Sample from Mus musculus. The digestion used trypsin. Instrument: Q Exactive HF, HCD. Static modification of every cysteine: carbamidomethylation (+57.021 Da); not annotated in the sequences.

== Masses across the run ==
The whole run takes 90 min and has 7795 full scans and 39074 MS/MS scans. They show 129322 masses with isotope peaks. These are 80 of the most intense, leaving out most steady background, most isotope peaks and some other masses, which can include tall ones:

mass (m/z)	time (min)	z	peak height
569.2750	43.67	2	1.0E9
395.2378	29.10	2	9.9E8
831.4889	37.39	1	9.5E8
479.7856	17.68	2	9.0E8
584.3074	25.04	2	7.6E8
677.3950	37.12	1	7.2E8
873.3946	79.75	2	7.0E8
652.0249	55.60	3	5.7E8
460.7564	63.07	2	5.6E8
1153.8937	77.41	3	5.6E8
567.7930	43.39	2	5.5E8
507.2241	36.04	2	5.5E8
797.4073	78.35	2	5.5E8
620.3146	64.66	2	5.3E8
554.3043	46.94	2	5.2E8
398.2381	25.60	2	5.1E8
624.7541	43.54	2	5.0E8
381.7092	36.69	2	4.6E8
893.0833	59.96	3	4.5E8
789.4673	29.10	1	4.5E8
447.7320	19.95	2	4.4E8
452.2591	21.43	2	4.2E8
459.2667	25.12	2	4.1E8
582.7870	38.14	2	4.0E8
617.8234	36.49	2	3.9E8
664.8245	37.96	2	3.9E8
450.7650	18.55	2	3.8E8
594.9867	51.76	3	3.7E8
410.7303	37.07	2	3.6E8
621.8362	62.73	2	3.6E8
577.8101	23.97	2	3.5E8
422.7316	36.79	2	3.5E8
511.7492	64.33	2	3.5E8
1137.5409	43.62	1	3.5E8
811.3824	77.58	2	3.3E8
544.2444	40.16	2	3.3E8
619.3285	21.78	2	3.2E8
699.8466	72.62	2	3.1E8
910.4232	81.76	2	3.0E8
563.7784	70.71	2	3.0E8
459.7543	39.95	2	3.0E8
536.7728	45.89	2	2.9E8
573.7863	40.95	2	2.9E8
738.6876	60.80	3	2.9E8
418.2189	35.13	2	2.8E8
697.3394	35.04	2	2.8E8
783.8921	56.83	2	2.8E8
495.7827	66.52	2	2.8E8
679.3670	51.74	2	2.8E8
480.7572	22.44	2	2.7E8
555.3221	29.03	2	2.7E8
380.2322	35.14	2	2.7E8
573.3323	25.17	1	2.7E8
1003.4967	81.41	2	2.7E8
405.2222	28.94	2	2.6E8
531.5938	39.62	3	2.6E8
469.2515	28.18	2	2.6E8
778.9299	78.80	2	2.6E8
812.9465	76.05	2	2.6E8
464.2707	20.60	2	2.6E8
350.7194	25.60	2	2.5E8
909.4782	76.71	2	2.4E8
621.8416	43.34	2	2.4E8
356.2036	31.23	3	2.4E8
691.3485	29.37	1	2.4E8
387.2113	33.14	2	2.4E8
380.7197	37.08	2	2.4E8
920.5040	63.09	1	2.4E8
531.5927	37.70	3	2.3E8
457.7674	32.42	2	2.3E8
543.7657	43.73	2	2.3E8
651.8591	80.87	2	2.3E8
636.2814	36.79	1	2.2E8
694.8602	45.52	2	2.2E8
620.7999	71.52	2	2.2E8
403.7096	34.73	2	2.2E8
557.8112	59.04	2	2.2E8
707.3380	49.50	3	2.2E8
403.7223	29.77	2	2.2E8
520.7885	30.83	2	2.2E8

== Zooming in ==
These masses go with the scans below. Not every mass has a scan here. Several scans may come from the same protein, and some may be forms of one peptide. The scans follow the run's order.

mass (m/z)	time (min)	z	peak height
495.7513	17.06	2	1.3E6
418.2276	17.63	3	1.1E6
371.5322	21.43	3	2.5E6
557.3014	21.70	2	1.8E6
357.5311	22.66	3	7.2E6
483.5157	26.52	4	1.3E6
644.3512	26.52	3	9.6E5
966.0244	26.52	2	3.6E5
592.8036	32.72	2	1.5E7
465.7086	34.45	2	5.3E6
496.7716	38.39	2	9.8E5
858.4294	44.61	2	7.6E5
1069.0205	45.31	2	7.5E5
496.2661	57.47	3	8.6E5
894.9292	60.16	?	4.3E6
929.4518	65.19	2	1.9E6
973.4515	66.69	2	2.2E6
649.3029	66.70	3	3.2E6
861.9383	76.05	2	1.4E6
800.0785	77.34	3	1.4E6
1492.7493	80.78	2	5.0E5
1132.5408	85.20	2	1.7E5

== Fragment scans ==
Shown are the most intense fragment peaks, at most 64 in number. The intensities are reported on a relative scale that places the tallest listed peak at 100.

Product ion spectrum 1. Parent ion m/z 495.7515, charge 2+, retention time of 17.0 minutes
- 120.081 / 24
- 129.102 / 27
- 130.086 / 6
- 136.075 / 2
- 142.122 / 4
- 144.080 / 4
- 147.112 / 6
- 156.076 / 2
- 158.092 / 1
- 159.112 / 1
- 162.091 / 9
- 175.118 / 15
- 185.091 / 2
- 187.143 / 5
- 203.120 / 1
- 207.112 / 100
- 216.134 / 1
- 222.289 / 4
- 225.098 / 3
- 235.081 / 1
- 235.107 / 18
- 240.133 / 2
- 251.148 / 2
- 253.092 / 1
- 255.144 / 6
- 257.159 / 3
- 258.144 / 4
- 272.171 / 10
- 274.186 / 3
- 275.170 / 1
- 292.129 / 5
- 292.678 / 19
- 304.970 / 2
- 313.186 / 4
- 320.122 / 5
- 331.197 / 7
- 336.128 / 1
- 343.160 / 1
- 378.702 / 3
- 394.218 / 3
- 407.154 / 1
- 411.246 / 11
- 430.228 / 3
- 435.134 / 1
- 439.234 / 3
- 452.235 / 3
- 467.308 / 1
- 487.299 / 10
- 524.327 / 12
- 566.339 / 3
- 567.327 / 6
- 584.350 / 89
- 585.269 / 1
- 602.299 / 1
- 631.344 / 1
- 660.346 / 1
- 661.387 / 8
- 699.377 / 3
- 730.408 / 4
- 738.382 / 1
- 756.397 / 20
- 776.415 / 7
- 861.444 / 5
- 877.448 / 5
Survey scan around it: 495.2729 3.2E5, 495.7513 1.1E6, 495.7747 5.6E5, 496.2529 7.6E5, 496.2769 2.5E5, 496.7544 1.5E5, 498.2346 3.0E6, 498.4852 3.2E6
Rank 1: SFGDPSKPR (confidence 99%)
Source protein: Probable RNA-binding protein 19 (Rbm19, Q8R3C6)
Labelled peaks: 120.081 = immonium F, 158.092 = y1-NH3, 175.118 = y1, 185.091 = internal PS, 207.112 = a2, 216.134 = internal SK, 235.107 = b2, 255.144 = y2-NH3, 272.171 = y2, 292.129 = b3, 292.678 = y5^2, 313.186 = internal PSK, 320.122 = internal FGD, 378.702 = y7^2, 407.154 = b4, 452.235 = y8^2, 487.299 = y4, 566.339 = y5-H2O, 567.327 = y5-NH3, 584.350 = y5, 699.377 = y6, 738.382 = y7-H2O, 756.397 = y7

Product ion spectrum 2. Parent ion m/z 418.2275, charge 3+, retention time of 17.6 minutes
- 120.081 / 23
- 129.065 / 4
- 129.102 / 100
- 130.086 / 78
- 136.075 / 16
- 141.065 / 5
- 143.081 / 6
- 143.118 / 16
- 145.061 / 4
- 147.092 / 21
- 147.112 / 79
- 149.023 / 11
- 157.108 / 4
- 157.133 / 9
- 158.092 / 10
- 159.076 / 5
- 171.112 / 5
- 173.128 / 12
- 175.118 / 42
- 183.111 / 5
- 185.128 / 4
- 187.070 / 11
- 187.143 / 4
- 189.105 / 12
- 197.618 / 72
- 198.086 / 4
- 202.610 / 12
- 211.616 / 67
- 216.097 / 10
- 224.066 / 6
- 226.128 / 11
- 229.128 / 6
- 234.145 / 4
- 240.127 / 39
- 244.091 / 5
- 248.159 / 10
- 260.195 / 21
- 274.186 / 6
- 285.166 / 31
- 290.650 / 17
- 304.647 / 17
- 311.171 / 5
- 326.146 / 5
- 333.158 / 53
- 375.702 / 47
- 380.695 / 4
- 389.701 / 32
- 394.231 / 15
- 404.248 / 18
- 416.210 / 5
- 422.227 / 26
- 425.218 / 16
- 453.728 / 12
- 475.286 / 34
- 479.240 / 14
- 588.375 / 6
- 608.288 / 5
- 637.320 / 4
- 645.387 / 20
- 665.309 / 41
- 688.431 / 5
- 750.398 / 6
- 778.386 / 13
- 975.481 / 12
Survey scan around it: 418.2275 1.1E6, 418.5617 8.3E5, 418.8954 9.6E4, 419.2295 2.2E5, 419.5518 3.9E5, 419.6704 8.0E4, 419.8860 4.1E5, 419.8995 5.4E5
Rank 1: RQHGEGLAGSLK (confidence 99%)
Source protein: Protein Jumonji (Jarid2, Q62315)
Labelled peaks: 129.065 = internal AG, 129.102 = y1-H2O, 130.086 = y1-NH3, 143.118 = internal GL-CO, 145.061 = internal GS, 147.112 = y1, 157.133 = internal LA-CO, 159.076 = internal GE-CO, 171.112 = internal GL, 185.128 = internal LA, 187.070 = internal GE, 198.086 = internal AGS-H2O, 202.610 = b3-H2O^2, 211.616 = b3^2, 216.097 = internal AGS, 240.127 = b4^2, 244.091 = internal GEG, 260.195 = y2, 285.166 = b2, 304.647 = b5^2, 333.158 = b6^2, 380.695 = b7-H2O^2, 389.701 = b7^2, 394.231 = a3, 404.248 = y4, 416.210 = b8-H2O^2, 422.227 = b3, 425.218 = b8^2, 453.728 = b9^2, 475.286 = y5, 479.240 = b4, 588.375 = y6, 608.288 = b5, 645.387 = y7, 665.309 = b6, 750.398 = a7, 778.386 = b7, 975.481 = b10-H2O

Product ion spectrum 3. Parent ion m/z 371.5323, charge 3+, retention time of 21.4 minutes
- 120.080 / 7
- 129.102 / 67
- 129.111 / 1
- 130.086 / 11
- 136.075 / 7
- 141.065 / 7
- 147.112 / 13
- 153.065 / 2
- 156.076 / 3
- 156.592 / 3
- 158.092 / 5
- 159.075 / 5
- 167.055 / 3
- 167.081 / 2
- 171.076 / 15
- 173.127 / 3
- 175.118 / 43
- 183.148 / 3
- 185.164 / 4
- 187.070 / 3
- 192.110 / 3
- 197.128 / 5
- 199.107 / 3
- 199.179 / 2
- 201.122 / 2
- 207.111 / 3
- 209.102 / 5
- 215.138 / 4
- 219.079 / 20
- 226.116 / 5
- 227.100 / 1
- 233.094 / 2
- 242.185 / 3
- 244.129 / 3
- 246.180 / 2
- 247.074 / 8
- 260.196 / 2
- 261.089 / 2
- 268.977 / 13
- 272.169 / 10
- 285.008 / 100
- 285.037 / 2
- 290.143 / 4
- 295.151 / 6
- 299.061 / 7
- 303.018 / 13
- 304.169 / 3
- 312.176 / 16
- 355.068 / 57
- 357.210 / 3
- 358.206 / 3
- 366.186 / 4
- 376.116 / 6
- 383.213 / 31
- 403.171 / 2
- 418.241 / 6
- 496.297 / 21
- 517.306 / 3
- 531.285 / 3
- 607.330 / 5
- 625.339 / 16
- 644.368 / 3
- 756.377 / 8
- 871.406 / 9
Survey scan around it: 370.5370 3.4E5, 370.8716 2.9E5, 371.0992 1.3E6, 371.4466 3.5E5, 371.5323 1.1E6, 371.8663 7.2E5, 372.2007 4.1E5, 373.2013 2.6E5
Rank 1: LKDMELAHR (confidence 98%)
Source protein: Rho guanine nucleotide exchange factor 11 (Arhgef11, Q68FM7)
Labelled peaks: 156.592 = y2^2, 158.092 = y1-NH3, 175.118 = y1, 192.110 = y3^2, 242.185 = b2, 295.151 = y2-NH3, 304.169 = y5-H2O^2, 312.176 = y2, 357.210 = b3, 366.186 = y3-NH3, 376.116 = internal DME, 383.213 = y3, 496.297 = y4, 607.330 = y5-H2O, 625.339 = y5, 756.377 = y6, 871.406 = y7

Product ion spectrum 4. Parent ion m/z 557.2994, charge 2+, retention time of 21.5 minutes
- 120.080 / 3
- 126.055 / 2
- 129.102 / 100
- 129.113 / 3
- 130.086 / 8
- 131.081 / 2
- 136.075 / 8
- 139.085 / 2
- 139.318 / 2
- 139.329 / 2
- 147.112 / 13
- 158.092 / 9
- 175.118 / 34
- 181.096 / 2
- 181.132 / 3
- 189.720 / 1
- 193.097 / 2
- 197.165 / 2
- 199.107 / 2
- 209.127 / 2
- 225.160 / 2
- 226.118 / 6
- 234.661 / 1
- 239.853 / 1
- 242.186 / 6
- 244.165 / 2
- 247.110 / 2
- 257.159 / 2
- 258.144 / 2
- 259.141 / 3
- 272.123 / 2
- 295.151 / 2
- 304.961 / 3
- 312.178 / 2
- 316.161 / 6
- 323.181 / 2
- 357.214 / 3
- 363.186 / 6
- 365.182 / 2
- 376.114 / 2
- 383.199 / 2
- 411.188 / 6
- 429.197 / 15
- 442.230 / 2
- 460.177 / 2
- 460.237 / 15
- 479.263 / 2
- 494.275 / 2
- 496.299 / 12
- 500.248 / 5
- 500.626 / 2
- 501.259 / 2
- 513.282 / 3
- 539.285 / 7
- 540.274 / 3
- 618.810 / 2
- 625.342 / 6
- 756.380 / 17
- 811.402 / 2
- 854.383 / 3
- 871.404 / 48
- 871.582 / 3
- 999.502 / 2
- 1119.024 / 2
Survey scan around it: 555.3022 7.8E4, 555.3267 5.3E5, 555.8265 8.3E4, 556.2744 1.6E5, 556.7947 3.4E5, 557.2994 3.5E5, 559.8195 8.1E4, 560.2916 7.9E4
Rank 1: LKDMELAHR with an M+1 precursor (confidence 99%)
Source protein: Rho guanine nucleotide exchange factor 11 (Arhgef11, Q68FM7)
Labelled peaks: 129.113 = immonium R, 158.092 = y1-NH3, 175.118 = y1, 225.160 = b2-NH3, 242.186 = b2, 295.151 = y2-NH3, 312.178 = y2, 357.214 = b3, 376.114 = internal DME, 496.299 = y4, 500.248 = y8^2, 625.342 = y5, 756.380 = y6, 854.383 = y7-NH3, 871.404 = y7, 999.502 = y8

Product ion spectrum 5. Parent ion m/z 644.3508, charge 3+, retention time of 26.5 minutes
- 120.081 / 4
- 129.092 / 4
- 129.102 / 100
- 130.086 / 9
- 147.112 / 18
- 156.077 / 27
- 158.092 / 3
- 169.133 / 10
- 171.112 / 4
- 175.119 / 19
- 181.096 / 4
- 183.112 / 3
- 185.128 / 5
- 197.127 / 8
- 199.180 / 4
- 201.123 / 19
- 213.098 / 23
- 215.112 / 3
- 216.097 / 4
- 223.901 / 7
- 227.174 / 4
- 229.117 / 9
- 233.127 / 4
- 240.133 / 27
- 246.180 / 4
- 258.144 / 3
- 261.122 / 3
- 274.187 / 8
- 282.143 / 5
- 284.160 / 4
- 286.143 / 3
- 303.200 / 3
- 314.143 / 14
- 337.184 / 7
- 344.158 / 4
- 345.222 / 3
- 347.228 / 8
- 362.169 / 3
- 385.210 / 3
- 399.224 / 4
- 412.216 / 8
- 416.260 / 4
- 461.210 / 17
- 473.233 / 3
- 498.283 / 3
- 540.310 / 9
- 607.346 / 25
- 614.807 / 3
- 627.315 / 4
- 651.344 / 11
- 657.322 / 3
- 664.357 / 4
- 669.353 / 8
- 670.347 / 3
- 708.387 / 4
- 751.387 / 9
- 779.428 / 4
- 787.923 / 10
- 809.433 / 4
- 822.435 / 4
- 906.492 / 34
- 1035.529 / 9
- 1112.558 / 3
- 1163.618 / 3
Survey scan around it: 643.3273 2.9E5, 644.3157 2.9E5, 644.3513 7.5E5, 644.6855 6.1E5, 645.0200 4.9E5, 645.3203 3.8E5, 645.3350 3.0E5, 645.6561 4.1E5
Rank 1: VEKPVSQKEPTTPYTVK (confidence 99%)
Source protein: Probable RNA-binding protein 19 (Rbm19, Q8R3C6)
Labelled peaks: 129.102 = y1-H2O, 130.086 = y1-NH3, 147.112 = y1, 201.123 = a2, 229.117 = b2, 246.180 = y2, 284.160 = internal PVS, 344.158 = internal TPY-H2O, 347.228 = y3, 362.169 = internal TPY, 412.216 = internal PVSQ, 473.233 = internal SQKE, 540.310 = internal PVSQK, 607.346 = y5, 669.353 = internal PVSQKE, 708.387 = y6, 751.387 = b7-NH3, 787.923 = y14^2, 809.433 = y7, 906.492 = y8, 1035.529 = y9, 1163.618 = y10

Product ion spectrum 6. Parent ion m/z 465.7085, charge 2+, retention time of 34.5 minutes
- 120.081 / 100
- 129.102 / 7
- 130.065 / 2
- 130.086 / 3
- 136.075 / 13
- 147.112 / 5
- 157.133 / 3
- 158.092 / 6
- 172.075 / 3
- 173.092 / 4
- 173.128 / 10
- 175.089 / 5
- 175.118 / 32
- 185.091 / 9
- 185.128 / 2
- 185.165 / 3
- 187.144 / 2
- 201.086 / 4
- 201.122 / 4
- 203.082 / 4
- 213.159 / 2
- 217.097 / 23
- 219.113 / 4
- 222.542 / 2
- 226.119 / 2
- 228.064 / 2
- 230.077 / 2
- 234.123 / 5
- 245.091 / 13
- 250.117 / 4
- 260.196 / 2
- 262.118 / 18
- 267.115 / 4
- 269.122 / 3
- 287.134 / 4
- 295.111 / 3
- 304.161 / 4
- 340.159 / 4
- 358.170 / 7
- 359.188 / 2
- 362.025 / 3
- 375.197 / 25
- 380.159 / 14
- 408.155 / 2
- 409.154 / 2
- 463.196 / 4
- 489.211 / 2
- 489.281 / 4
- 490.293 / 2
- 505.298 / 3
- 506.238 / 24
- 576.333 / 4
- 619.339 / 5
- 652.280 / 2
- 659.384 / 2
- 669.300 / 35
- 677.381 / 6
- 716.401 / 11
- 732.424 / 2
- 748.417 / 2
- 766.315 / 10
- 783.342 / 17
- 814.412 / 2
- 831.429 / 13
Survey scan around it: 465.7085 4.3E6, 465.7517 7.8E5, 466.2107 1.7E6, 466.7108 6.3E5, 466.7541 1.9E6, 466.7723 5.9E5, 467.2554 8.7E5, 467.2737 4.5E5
Rank 1: FNYMAER (confidence 99%)
Source protein: SH2/SH3 adapter protein Nck1 (Nck1, Q99M51)
Labelled peaks: 120.081 = immonium F, 136.075 = immonium Y, 158.092 = y1-NH3, 173.092 = internal AE-CO, 175.118 = y1, 201.086 = internal AE, 234.123 = a2, 245.091 = b2-NH3, 262.118 = b2, 267.115 = internal YM-CO, 287.134 = y2-NH3, 295.111 = internal YM, 304.161 = y2, 358.170 = y3-NH3, 375.197 = y3, 408.155 = b3-NH3, 409.154 = internal NYM, 489.211 = y4-NH3, 506.238 = y4, 652.280 = y5-NH3, 669.300 = y5, 766.315 = y6-NH3, 783.342 = y6

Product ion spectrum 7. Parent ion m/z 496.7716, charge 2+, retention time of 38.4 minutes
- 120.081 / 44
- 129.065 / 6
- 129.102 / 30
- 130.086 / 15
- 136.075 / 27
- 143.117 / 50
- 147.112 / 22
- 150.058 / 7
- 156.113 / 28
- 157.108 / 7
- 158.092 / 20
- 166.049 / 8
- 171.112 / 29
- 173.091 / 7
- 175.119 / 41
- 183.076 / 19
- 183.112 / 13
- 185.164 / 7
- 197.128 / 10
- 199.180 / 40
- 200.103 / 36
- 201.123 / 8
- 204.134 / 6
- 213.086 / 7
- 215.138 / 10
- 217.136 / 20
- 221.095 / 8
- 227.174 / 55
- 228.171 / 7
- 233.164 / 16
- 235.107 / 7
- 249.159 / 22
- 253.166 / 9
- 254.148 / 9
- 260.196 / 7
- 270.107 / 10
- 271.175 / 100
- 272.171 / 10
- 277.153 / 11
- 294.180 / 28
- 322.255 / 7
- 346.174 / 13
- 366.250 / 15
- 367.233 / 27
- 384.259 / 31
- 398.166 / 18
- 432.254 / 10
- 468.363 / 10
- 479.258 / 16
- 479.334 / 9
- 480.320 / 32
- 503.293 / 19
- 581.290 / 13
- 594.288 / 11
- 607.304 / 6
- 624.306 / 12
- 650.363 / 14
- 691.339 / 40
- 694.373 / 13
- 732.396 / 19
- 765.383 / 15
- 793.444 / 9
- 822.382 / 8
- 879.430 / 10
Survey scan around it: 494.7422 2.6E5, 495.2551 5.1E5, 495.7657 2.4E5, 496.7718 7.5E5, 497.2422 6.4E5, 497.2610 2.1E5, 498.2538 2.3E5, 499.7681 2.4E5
Rank 1: AQVIATDFK (confidence 99%)
Source protein: Phosphatidylinositol glycan anchor biosynthesis, class G (Pigg, D3Z3Y1)
Labelled peaks: 120.081 = immonium F, 129.102 = y1-H2O, 130.086 = y1-NH3, 147.112 = y1, 183.076 = b2-NH3, 200.103 = b2, 271.175 = a3, 277.153 = y2-NH3, 294.180 = y2, 581.290 = y5, 694.373 = y6, 793.444 = y7

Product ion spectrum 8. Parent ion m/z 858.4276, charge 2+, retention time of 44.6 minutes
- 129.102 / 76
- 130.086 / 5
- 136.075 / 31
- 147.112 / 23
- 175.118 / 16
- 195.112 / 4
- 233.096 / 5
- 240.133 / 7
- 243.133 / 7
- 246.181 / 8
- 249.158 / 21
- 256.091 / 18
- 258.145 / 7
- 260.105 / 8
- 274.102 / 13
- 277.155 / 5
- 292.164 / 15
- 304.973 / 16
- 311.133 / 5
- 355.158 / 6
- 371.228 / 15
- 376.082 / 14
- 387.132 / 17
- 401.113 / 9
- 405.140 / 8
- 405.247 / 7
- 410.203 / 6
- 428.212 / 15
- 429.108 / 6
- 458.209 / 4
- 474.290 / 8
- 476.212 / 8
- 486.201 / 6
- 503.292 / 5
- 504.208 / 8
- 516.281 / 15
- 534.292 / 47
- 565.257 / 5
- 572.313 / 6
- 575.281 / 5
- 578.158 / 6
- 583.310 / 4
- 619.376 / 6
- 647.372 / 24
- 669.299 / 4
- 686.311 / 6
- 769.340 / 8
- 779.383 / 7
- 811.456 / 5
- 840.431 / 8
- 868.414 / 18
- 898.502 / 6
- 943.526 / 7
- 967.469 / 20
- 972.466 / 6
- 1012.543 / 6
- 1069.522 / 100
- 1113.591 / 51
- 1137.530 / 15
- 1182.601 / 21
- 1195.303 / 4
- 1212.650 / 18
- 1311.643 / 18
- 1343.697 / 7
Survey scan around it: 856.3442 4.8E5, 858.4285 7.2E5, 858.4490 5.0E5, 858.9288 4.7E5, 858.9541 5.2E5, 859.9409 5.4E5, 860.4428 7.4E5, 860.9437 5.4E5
Rank 1: VN[Deamidated]GTMVTNSSHLEVVK (confidence 95%)
Source protein: Rho guanine nucleotide exchange factor 11 (Arhgef11, Q68FM7)
Labelled peaks: 129.102 = y1-H2O, 130.086 = y1-NH3, 147.112 = y1, 246.181 = y2, 355.158 = b4-H2O, 474.290 = y4, 486.201 = b5-H2O, 504.208 = b5, 565.257 = b11^2, 686.311 = b13^2, 811.456 = y7, 898.502 = y8, 1012.543 = y9, 1113.591 = y10, 1212.650 = y11, 1343.697 = y12

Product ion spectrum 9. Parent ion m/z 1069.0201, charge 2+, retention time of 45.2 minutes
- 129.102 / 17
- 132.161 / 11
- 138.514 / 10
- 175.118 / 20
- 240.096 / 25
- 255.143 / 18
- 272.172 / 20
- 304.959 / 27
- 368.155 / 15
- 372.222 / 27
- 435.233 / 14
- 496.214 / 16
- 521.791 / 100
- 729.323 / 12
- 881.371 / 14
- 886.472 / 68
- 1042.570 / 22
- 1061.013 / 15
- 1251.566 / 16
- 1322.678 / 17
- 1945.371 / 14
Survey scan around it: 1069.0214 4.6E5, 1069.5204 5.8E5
Rank 1: [Gln->pyro-Glu]-QQQQQQEVDRPGPLSYPR (confidence 99%)
Source protein: Ataxin-3 (Atxn3, Q9CVD2)
Labelled peaks: 175.118 = y1, 240.096 = b2, 255.143 = y2-NH3, 272.172 = y2, 368.155 = b3, 435.233 = y3, 496.214 = b4, 521.791 = y9^2, 881.371 = b7, 886.472 = y8, 1042.570 = y9, 1251.566 = b10

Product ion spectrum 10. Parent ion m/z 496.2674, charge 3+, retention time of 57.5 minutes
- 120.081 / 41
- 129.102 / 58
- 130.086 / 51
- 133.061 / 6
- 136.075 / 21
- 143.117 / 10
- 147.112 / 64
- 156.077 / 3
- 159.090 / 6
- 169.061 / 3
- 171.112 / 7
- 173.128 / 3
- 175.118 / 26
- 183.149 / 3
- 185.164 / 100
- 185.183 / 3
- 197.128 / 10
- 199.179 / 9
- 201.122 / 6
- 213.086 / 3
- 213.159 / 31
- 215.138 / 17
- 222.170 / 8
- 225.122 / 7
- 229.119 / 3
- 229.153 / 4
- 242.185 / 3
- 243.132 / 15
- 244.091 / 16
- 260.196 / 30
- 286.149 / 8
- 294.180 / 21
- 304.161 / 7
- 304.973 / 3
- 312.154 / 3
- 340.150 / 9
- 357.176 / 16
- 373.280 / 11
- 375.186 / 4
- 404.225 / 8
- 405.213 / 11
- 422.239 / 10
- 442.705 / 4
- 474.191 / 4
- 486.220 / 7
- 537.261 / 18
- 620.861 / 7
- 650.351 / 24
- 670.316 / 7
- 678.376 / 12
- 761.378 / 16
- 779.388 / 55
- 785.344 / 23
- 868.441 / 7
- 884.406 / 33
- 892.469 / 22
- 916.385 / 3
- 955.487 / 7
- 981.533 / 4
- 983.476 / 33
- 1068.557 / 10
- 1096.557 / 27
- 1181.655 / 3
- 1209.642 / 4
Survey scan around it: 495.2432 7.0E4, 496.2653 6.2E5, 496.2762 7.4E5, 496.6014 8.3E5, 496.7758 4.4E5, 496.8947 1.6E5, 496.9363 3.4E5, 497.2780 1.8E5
Rank 1: MN[Deamidated]SDRVPDVVLIK (confidence 99%)
Source protein: 60S ribosomal export protein NMD3 (Nmd3, Q99L48)
Labelled peaks: 129.102 = y1-H2O, 130.086 = y1-NH3, 147.112 = y1, 242.185 = y2-H2O, 260.196 = y2, 373.280 = y3, 620.861 = y11^2, 678.376 = y12^2, 916.385 = b8

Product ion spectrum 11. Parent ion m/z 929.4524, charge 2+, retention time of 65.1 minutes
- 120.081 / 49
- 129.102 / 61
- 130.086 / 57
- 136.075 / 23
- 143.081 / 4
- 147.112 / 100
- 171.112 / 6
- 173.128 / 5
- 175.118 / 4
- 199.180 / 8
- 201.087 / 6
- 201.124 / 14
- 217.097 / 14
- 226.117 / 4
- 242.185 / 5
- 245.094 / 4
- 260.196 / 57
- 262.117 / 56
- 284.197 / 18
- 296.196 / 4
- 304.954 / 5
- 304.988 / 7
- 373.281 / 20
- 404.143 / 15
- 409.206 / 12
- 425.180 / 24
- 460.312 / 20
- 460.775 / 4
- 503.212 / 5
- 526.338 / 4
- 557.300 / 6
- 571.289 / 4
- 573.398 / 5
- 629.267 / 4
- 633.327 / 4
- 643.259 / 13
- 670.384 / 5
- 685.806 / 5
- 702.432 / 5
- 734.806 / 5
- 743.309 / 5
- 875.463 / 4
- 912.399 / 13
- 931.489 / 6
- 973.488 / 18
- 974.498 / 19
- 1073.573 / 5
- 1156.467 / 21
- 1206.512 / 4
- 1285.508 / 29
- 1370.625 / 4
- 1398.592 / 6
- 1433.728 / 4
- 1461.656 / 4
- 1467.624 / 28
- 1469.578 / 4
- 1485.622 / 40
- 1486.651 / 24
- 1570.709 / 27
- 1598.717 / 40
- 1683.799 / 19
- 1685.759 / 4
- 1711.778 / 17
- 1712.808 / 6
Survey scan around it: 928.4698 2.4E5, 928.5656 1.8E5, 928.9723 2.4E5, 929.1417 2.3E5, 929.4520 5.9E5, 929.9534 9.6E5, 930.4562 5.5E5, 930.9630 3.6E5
Rank 1: FNYMAEREDELSLIK (confidence 99%)
Source protein: SH2/SH3 adapter protein Nck1 (Nck1, Q99M51)
Labelled peaks: 120.081 = immonium F, 129.102 = y1-H2O, 130.086 = y1-NH3, 136.075 = immonium Y, 147.112 = y1, 173.128 = internal LS-CO, 201.087 = internal AE, 201.124 = internal LS, 242.185 = y2-H2O, 245.094 = b2-NH3, 260.196 = y2, 262.117 = b2, 373.281 = y3, 425.180 = b3, 460.312 = y4, 573.398 = y5, 643.259 = b10^2, 702.432 = y6, 734.806 = b12-NH3^2, 743.309 = b12^2, 912.399 = b7, 1156.467 = b9, 1285.508 = b10, 1398.592 = b11, 1433.728 = y12, 1467.624 = b12-H2O, 1485.622 = b12, 1570.709 = a13, 1598.717 = b13, 1683.799 = a14, 1711.778 = b14

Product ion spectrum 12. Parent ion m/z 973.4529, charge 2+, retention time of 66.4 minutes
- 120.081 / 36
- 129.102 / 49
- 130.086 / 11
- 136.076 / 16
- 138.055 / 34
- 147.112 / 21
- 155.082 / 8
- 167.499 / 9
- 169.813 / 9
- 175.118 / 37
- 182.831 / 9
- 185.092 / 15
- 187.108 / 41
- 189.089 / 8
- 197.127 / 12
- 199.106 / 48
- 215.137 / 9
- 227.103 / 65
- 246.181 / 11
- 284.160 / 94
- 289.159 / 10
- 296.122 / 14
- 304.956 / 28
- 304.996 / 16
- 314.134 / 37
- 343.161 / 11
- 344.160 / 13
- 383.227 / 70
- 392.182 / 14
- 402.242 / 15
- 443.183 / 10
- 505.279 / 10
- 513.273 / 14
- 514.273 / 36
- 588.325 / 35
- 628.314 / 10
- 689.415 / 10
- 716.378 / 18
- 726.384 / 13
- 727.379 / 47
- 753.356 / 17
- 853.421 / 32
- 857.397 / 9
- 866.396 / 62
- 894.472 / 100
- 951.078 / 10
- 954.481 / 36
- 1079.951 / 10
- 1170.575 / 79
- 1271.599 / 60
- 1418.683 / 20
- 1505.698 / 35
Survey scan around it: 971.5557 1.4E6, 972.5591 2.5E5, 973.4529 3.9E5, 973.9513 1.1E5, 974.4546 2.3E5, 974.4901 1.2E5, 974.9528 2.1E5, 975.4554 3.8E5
Rank 1: DVPESFTSETHQWLNR (confidence 99%)
Source protein: WD repeat-containing protein 75 (Wdr75, Q3U821)
Labelled peaks: 120.081 = immonium F, 175.118 = y1, 187.108 = a2, 197.127 = internal VP, 199.106 = internal PE-CO, 227.103 = internal PE, 284.160 = a3, 289.159 = y2, 296.122 = internal PES-H2O, 314.134 = internal PES, 402.242 = y3, 588.325 = y4, 716.378 = y5, 753.356 = y12^2, 853.421 = y6, 857.397 = y14-H2O^2, 866.396 = y14^2, 954.481 = y7, 1271.599 = y10, 1418.683 = y11, 1505.698 = y12

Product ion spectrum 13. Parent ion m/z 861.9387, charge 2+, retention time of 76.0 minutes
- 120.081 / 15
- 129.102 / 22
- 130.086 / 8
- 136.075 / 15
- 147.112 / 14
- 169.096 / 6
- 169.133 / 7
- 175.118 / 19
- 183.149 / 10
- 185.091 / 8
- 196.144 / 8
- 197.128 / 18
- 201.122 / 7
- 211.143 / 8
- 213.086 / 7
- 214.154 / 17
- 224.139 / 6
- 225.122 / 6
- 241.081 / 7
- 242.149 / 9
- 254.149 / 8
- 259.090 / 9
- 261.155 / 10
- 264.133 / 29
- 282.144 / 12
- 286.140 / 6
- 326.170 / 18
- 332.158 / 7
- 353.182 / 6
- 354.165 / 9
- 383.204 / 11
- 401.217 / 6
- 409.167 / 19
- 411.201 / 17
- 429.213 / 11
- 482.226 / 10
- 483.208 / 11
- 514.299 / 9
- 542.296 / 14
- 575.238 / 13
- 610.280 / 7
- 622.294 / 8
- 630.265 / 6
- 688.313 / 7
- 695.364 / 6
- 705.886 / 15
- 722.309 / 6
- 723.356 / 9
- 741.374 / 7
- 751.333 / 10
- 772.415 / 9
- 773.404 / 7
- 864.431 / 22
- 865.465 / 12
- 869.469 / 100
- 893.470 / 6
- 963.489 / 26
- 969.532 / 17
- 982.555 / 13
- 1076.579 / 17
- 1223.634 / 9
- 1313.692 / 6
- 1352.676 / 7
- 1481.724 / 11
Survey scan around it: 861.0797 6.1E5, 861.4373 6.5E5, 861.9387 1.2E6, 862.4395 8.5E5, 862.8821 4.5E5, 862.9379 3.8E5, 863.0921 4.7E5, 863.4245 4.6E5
Rank 1: QLEEFIVIECSTVR (confidence 99%)
Source protein: 60S ribosomal export protein NMD3 (Nmd3, Q99L48)
Labelled peaks: 120.081 = immonium F, 175.118 = y1, 214.154 = a2, 224.139 = b2-H2O, 225.122 = b2-NH3, 242.149 = b2, 353.182 = b3-H2O, 354.165 = b3-NH3, 482.226 = b4-H2O, 483.208 = b4-NH3, 622.294 = y5, 630.265 = b5-NH3, 741.374 = y12^2, 751.333 = y6, 864.431 = y7, 963.489 = y8, 1076.579 = y9, 1223.634 = y10, 1352.676 = y11, 1481.724 = y12

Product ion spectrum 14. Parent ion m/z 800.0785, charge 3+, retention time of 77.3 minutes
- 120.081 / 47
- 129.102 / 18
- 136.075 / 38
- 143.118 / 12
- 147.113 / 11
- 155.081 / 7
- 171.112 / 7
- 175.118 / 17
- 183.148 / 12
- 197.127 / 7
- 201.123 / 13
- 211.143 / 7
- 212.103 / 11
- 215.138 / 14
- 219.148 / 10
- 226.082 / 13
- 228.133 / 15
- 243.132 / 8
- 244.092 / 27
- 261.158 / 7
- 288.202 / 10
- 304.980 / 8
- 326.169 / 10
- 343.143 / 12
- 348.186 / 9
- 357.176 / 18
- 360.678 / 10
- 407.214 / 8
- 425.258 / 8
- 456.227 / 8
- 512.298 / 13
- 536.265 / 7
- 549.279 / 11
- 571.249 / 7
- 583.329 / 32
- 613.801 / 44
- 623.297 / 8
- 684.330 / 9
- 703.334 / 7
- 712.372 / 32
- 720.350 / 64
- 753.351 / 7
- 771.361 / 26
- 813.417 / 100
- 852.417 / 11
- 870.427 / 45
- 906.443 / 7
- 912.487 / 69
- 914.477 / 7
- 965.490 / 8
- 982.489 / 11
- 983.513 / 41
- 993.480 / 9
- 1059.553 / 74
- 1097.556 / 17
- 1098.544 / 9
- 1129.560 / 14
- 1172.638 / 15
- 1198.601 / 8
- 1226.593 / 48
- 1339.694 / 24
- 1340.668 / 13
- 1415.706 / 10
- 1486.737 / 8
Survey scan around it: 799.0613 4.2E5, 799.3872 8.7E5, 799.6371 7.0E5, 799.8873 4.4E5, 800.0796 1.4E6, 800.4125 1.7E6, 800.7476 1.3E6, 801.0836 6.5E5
Rank 1: EIDRQEVINELFVTEASHLR (confidence 99%)
Source protein: Rho guanine nucleotide exchange factor 11 (Arhgef11, Q68FM7)
Labelled peaks: 120.081 = immonium F, 175.118 = y1, 201.123 = internal VT, 215.138 = a2, 226.082 = internal NE-H2O, 228.133 = internal IN, 243.132 = b2, 244.092 = internal NE, 261.158 = internal LF, 288.202 = y2, 357.176 = internal QEV, 407.214 = y7^2, 425.258 = y3, 549.279 = b9^2, 583.329 = y5, 613.801 = b10^2, 712.372 = y6, 753.351 = b6-H2O, 771.361 = b6, 813.417 = y7, 852.417 = b7-H2O, 870.427 = b7, 912.487 = y8, 983.513 = b8, 1059.553 = y9, 1097.556 = b9, 1172.638 = y10, 1198.601 = a10, 1226.593 = b10, 1486.737 = b12

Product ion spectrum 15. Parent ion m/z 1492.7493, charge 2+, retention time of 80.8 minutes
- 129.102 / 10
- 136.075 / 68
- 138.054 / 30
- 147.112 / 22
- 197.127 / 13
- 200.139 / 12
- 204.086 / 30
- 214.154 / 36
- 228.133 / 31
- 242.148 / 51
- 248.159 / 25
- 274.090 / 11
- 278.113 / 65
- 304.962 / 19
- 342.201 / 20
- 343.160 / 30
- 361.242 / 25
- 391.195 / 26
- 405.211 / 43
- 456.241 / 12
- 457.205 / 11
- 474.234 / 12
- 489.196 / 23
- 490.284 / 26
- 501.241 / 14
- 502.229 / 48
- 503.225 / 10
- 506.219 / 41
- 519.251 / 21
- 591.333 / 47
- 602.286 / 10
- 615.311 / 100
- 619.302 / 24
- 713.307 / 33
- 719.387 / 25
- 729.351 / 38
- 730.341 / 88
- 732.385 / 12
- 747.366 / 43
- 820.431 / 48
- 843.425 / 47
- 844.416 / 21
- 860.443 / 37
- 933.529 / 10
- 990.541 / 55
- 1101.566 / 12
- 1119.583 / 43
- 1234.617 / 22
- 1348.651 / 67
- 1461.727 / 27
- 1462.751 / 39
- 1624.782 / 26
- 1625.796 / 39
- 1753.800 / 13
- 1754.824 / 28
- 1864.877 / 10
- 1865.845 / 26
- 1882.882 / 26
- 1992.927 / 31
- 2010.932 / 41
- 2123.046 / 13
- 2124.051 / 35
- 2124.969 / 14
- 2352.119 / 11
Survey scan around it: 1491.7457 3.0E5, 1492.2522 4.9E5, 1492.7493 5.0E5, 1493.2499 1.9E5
Rank 1: QLYNLDIIQQ[Deamidated]EYINDEGLTQTELTK with an M+1 precursor (confidence 70%) / QLYNLDIIQQEYIN[Deamidated]DEGLTQTELTK with an M+1 precursor (confidence 10%) / QLYNLDIIQQEYINDEGLTQTELTK with an M+2 precursor (confidence 5%)
Source protein: WD repeat-containing protein 75 (Wdr75, Q3U821)
Labelled peaks (best match): 129.102 = y1-H2O, 136.075 = immonium Y, 147.112 = y1, 200.139 = internal NL-CO, 214.154 = a2, 228.133 = internal NL, 242.148 = b2, 248.159 = y2, 278.113 = internal YN, 342.201 = internal LDI, 343.160 = internal NLD, 361.242 = y3, 391.195 = internal LYN, 405.211 = b3, 456.241 = internal NLDI, 490.284 = y4, 501.241 = b4-H2O, 502.229 = b4-NH3, 506.219 = internal YNLD, 519.251 = b4, 591.333 = y5, 615.311 = b5-NH3, 719.387 = y6, 729.351 = b6-H2O, 730.341 = b6-NH3, 747.366 = b6, 820.431 = y7, 843.425 = b7-NH3, 860.443 = b7, 933.529 = y8, 990.541 = y9, 1101.566 = y10-H2O, 1119.583 = y10, 1234.617 = y11, 1348.651 = y12, 1461.727 = y13, 1624.782 = y14, 1625.796 = y14 M+1, 1864.877 = b15, 1865.845 = y16-NH3, 1882.882 = y16, 1992.927 = y17-H2O, 2010.932 = y17, 2124.051 = y18, 2352.119 = y20

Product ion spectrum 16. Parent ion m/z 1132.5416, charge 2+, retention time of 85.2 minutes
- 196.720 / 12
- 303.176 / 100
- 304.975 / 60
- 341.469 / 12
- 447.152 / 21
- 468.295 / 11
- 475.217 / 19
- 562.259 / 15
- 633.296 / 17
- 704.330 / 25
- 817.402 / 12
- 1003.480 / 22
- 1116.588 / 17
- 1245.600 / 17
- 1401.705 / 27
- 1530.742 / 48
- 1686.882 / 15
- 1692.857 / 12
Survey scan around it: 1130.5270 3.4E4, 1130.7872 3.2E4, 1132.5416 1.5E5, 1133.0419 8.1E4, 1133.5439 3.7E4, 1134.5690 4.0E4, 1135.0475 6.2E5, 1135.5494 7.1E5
Rank 1: EYGDLGVEGVELWLAASGDQR (confidence 99%)
Source protein: WD repeat-containing protein 90 (Wdr90, Q6ZPG2)
Labelled peaks: 303.176 = y2, 447.152 = b4-H2O, 475.217 = y4, 562.259 = y5, 633.296 = y6, 704.330 = y7, 817.402 = y8, 1003.480 = y9, 1116.588 = y10, 1245.600 = y11, 1401.705 = y13, 1530.742 = y14

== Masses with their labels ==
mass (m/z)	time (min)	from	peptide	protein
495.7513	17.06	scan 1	SFGDPSKPR	Rbm19
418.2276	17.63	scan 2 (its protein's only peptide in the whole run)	RQHGEGLAGSLK	Jarid2 (rests on one peptide)
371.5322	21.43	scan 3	LKDMELAHR	Arhgef11
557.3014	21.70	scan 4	LKDMELAHR with an M+1 precursor	Arhgef11
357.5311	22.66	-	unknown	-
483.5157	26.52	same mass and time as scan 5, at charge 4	VEKPVSQKEPTTPYTVK	Rbm19
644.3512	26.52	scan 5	VEKPVSQKEPTTPYTVK	Rbm19
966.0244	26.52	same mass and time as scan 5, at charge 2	VEKPVSQKEPTTPYTVK	Rbm19
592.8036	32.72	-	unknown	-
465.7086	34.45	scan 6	FNYMAER	Nck1
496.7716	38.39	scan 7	AQVIATDFK	Pigg
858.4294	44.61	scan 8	VN[Deamidated]GTMVTNSSHLEVVK	Arhgef11
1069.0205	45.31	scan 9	[Gln->pyro-Glu]-QQQQQQEVDRPGPLSYPR	Atxn3
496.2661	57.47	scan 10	MN[Deamidated]SDRVPDVVLIK	Nmd3
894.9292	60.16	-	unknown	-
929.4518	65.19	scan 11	FNYMAEREDELSLIK	Nck1
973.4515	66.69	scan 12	DVPESFTSETHQWLNR	Wdr75
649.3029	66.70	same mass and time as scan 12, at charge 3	DVPESFTSETHQWLNR	Wdr75
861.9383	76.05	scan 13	QLEEFIVIECSTVR	Nmd3
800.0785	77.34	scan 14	EIDRQEVINELFVTEASHLR	Arhgef11
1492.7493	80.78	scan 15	QLYNLDIIQQ[Deamidated]EYINDEGLTQTELTK with an M+1 precursor (uncertain)	Wdr75
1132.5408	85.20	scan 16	EYGDLGVEGVELWLAASGDQR	Wdr90

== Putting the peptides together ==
- Scans 1 and 5: 2 peptides of Probable RNA-binding protein 19 (Rbm19, Q8R3C6). These scans cover residues 79-87 and 280-296 of its 952 residues.
- Scans 3, 4, 8 and 14: 3 peptides of Rho guanine nucleotide exchange factor 11 (Arhgef11, Q68FM7). These scans cover residues 92-107, 762-781 and 1469-1477 of its 1552 residues.
- Scans 6 and 11: 2 peptides of SH2/SH3 adapter protein Nck1 (Nck1, Q99M51). These scans cover residues 115-129 of its 377 residues.
- Scans 10 and 13: 2 peptides of 60S ribosomal export protein NMD3 (Nmd3, Q99L48). These scans cover residues 312-325 and 393-405 of its 503 residues.
- Scans 12 and 15: 2 peptides of WD repeat-containing protein 75 (Wdr75, Q3U821). These scans cover residues 367-391 and 637-652 of its 830 residues.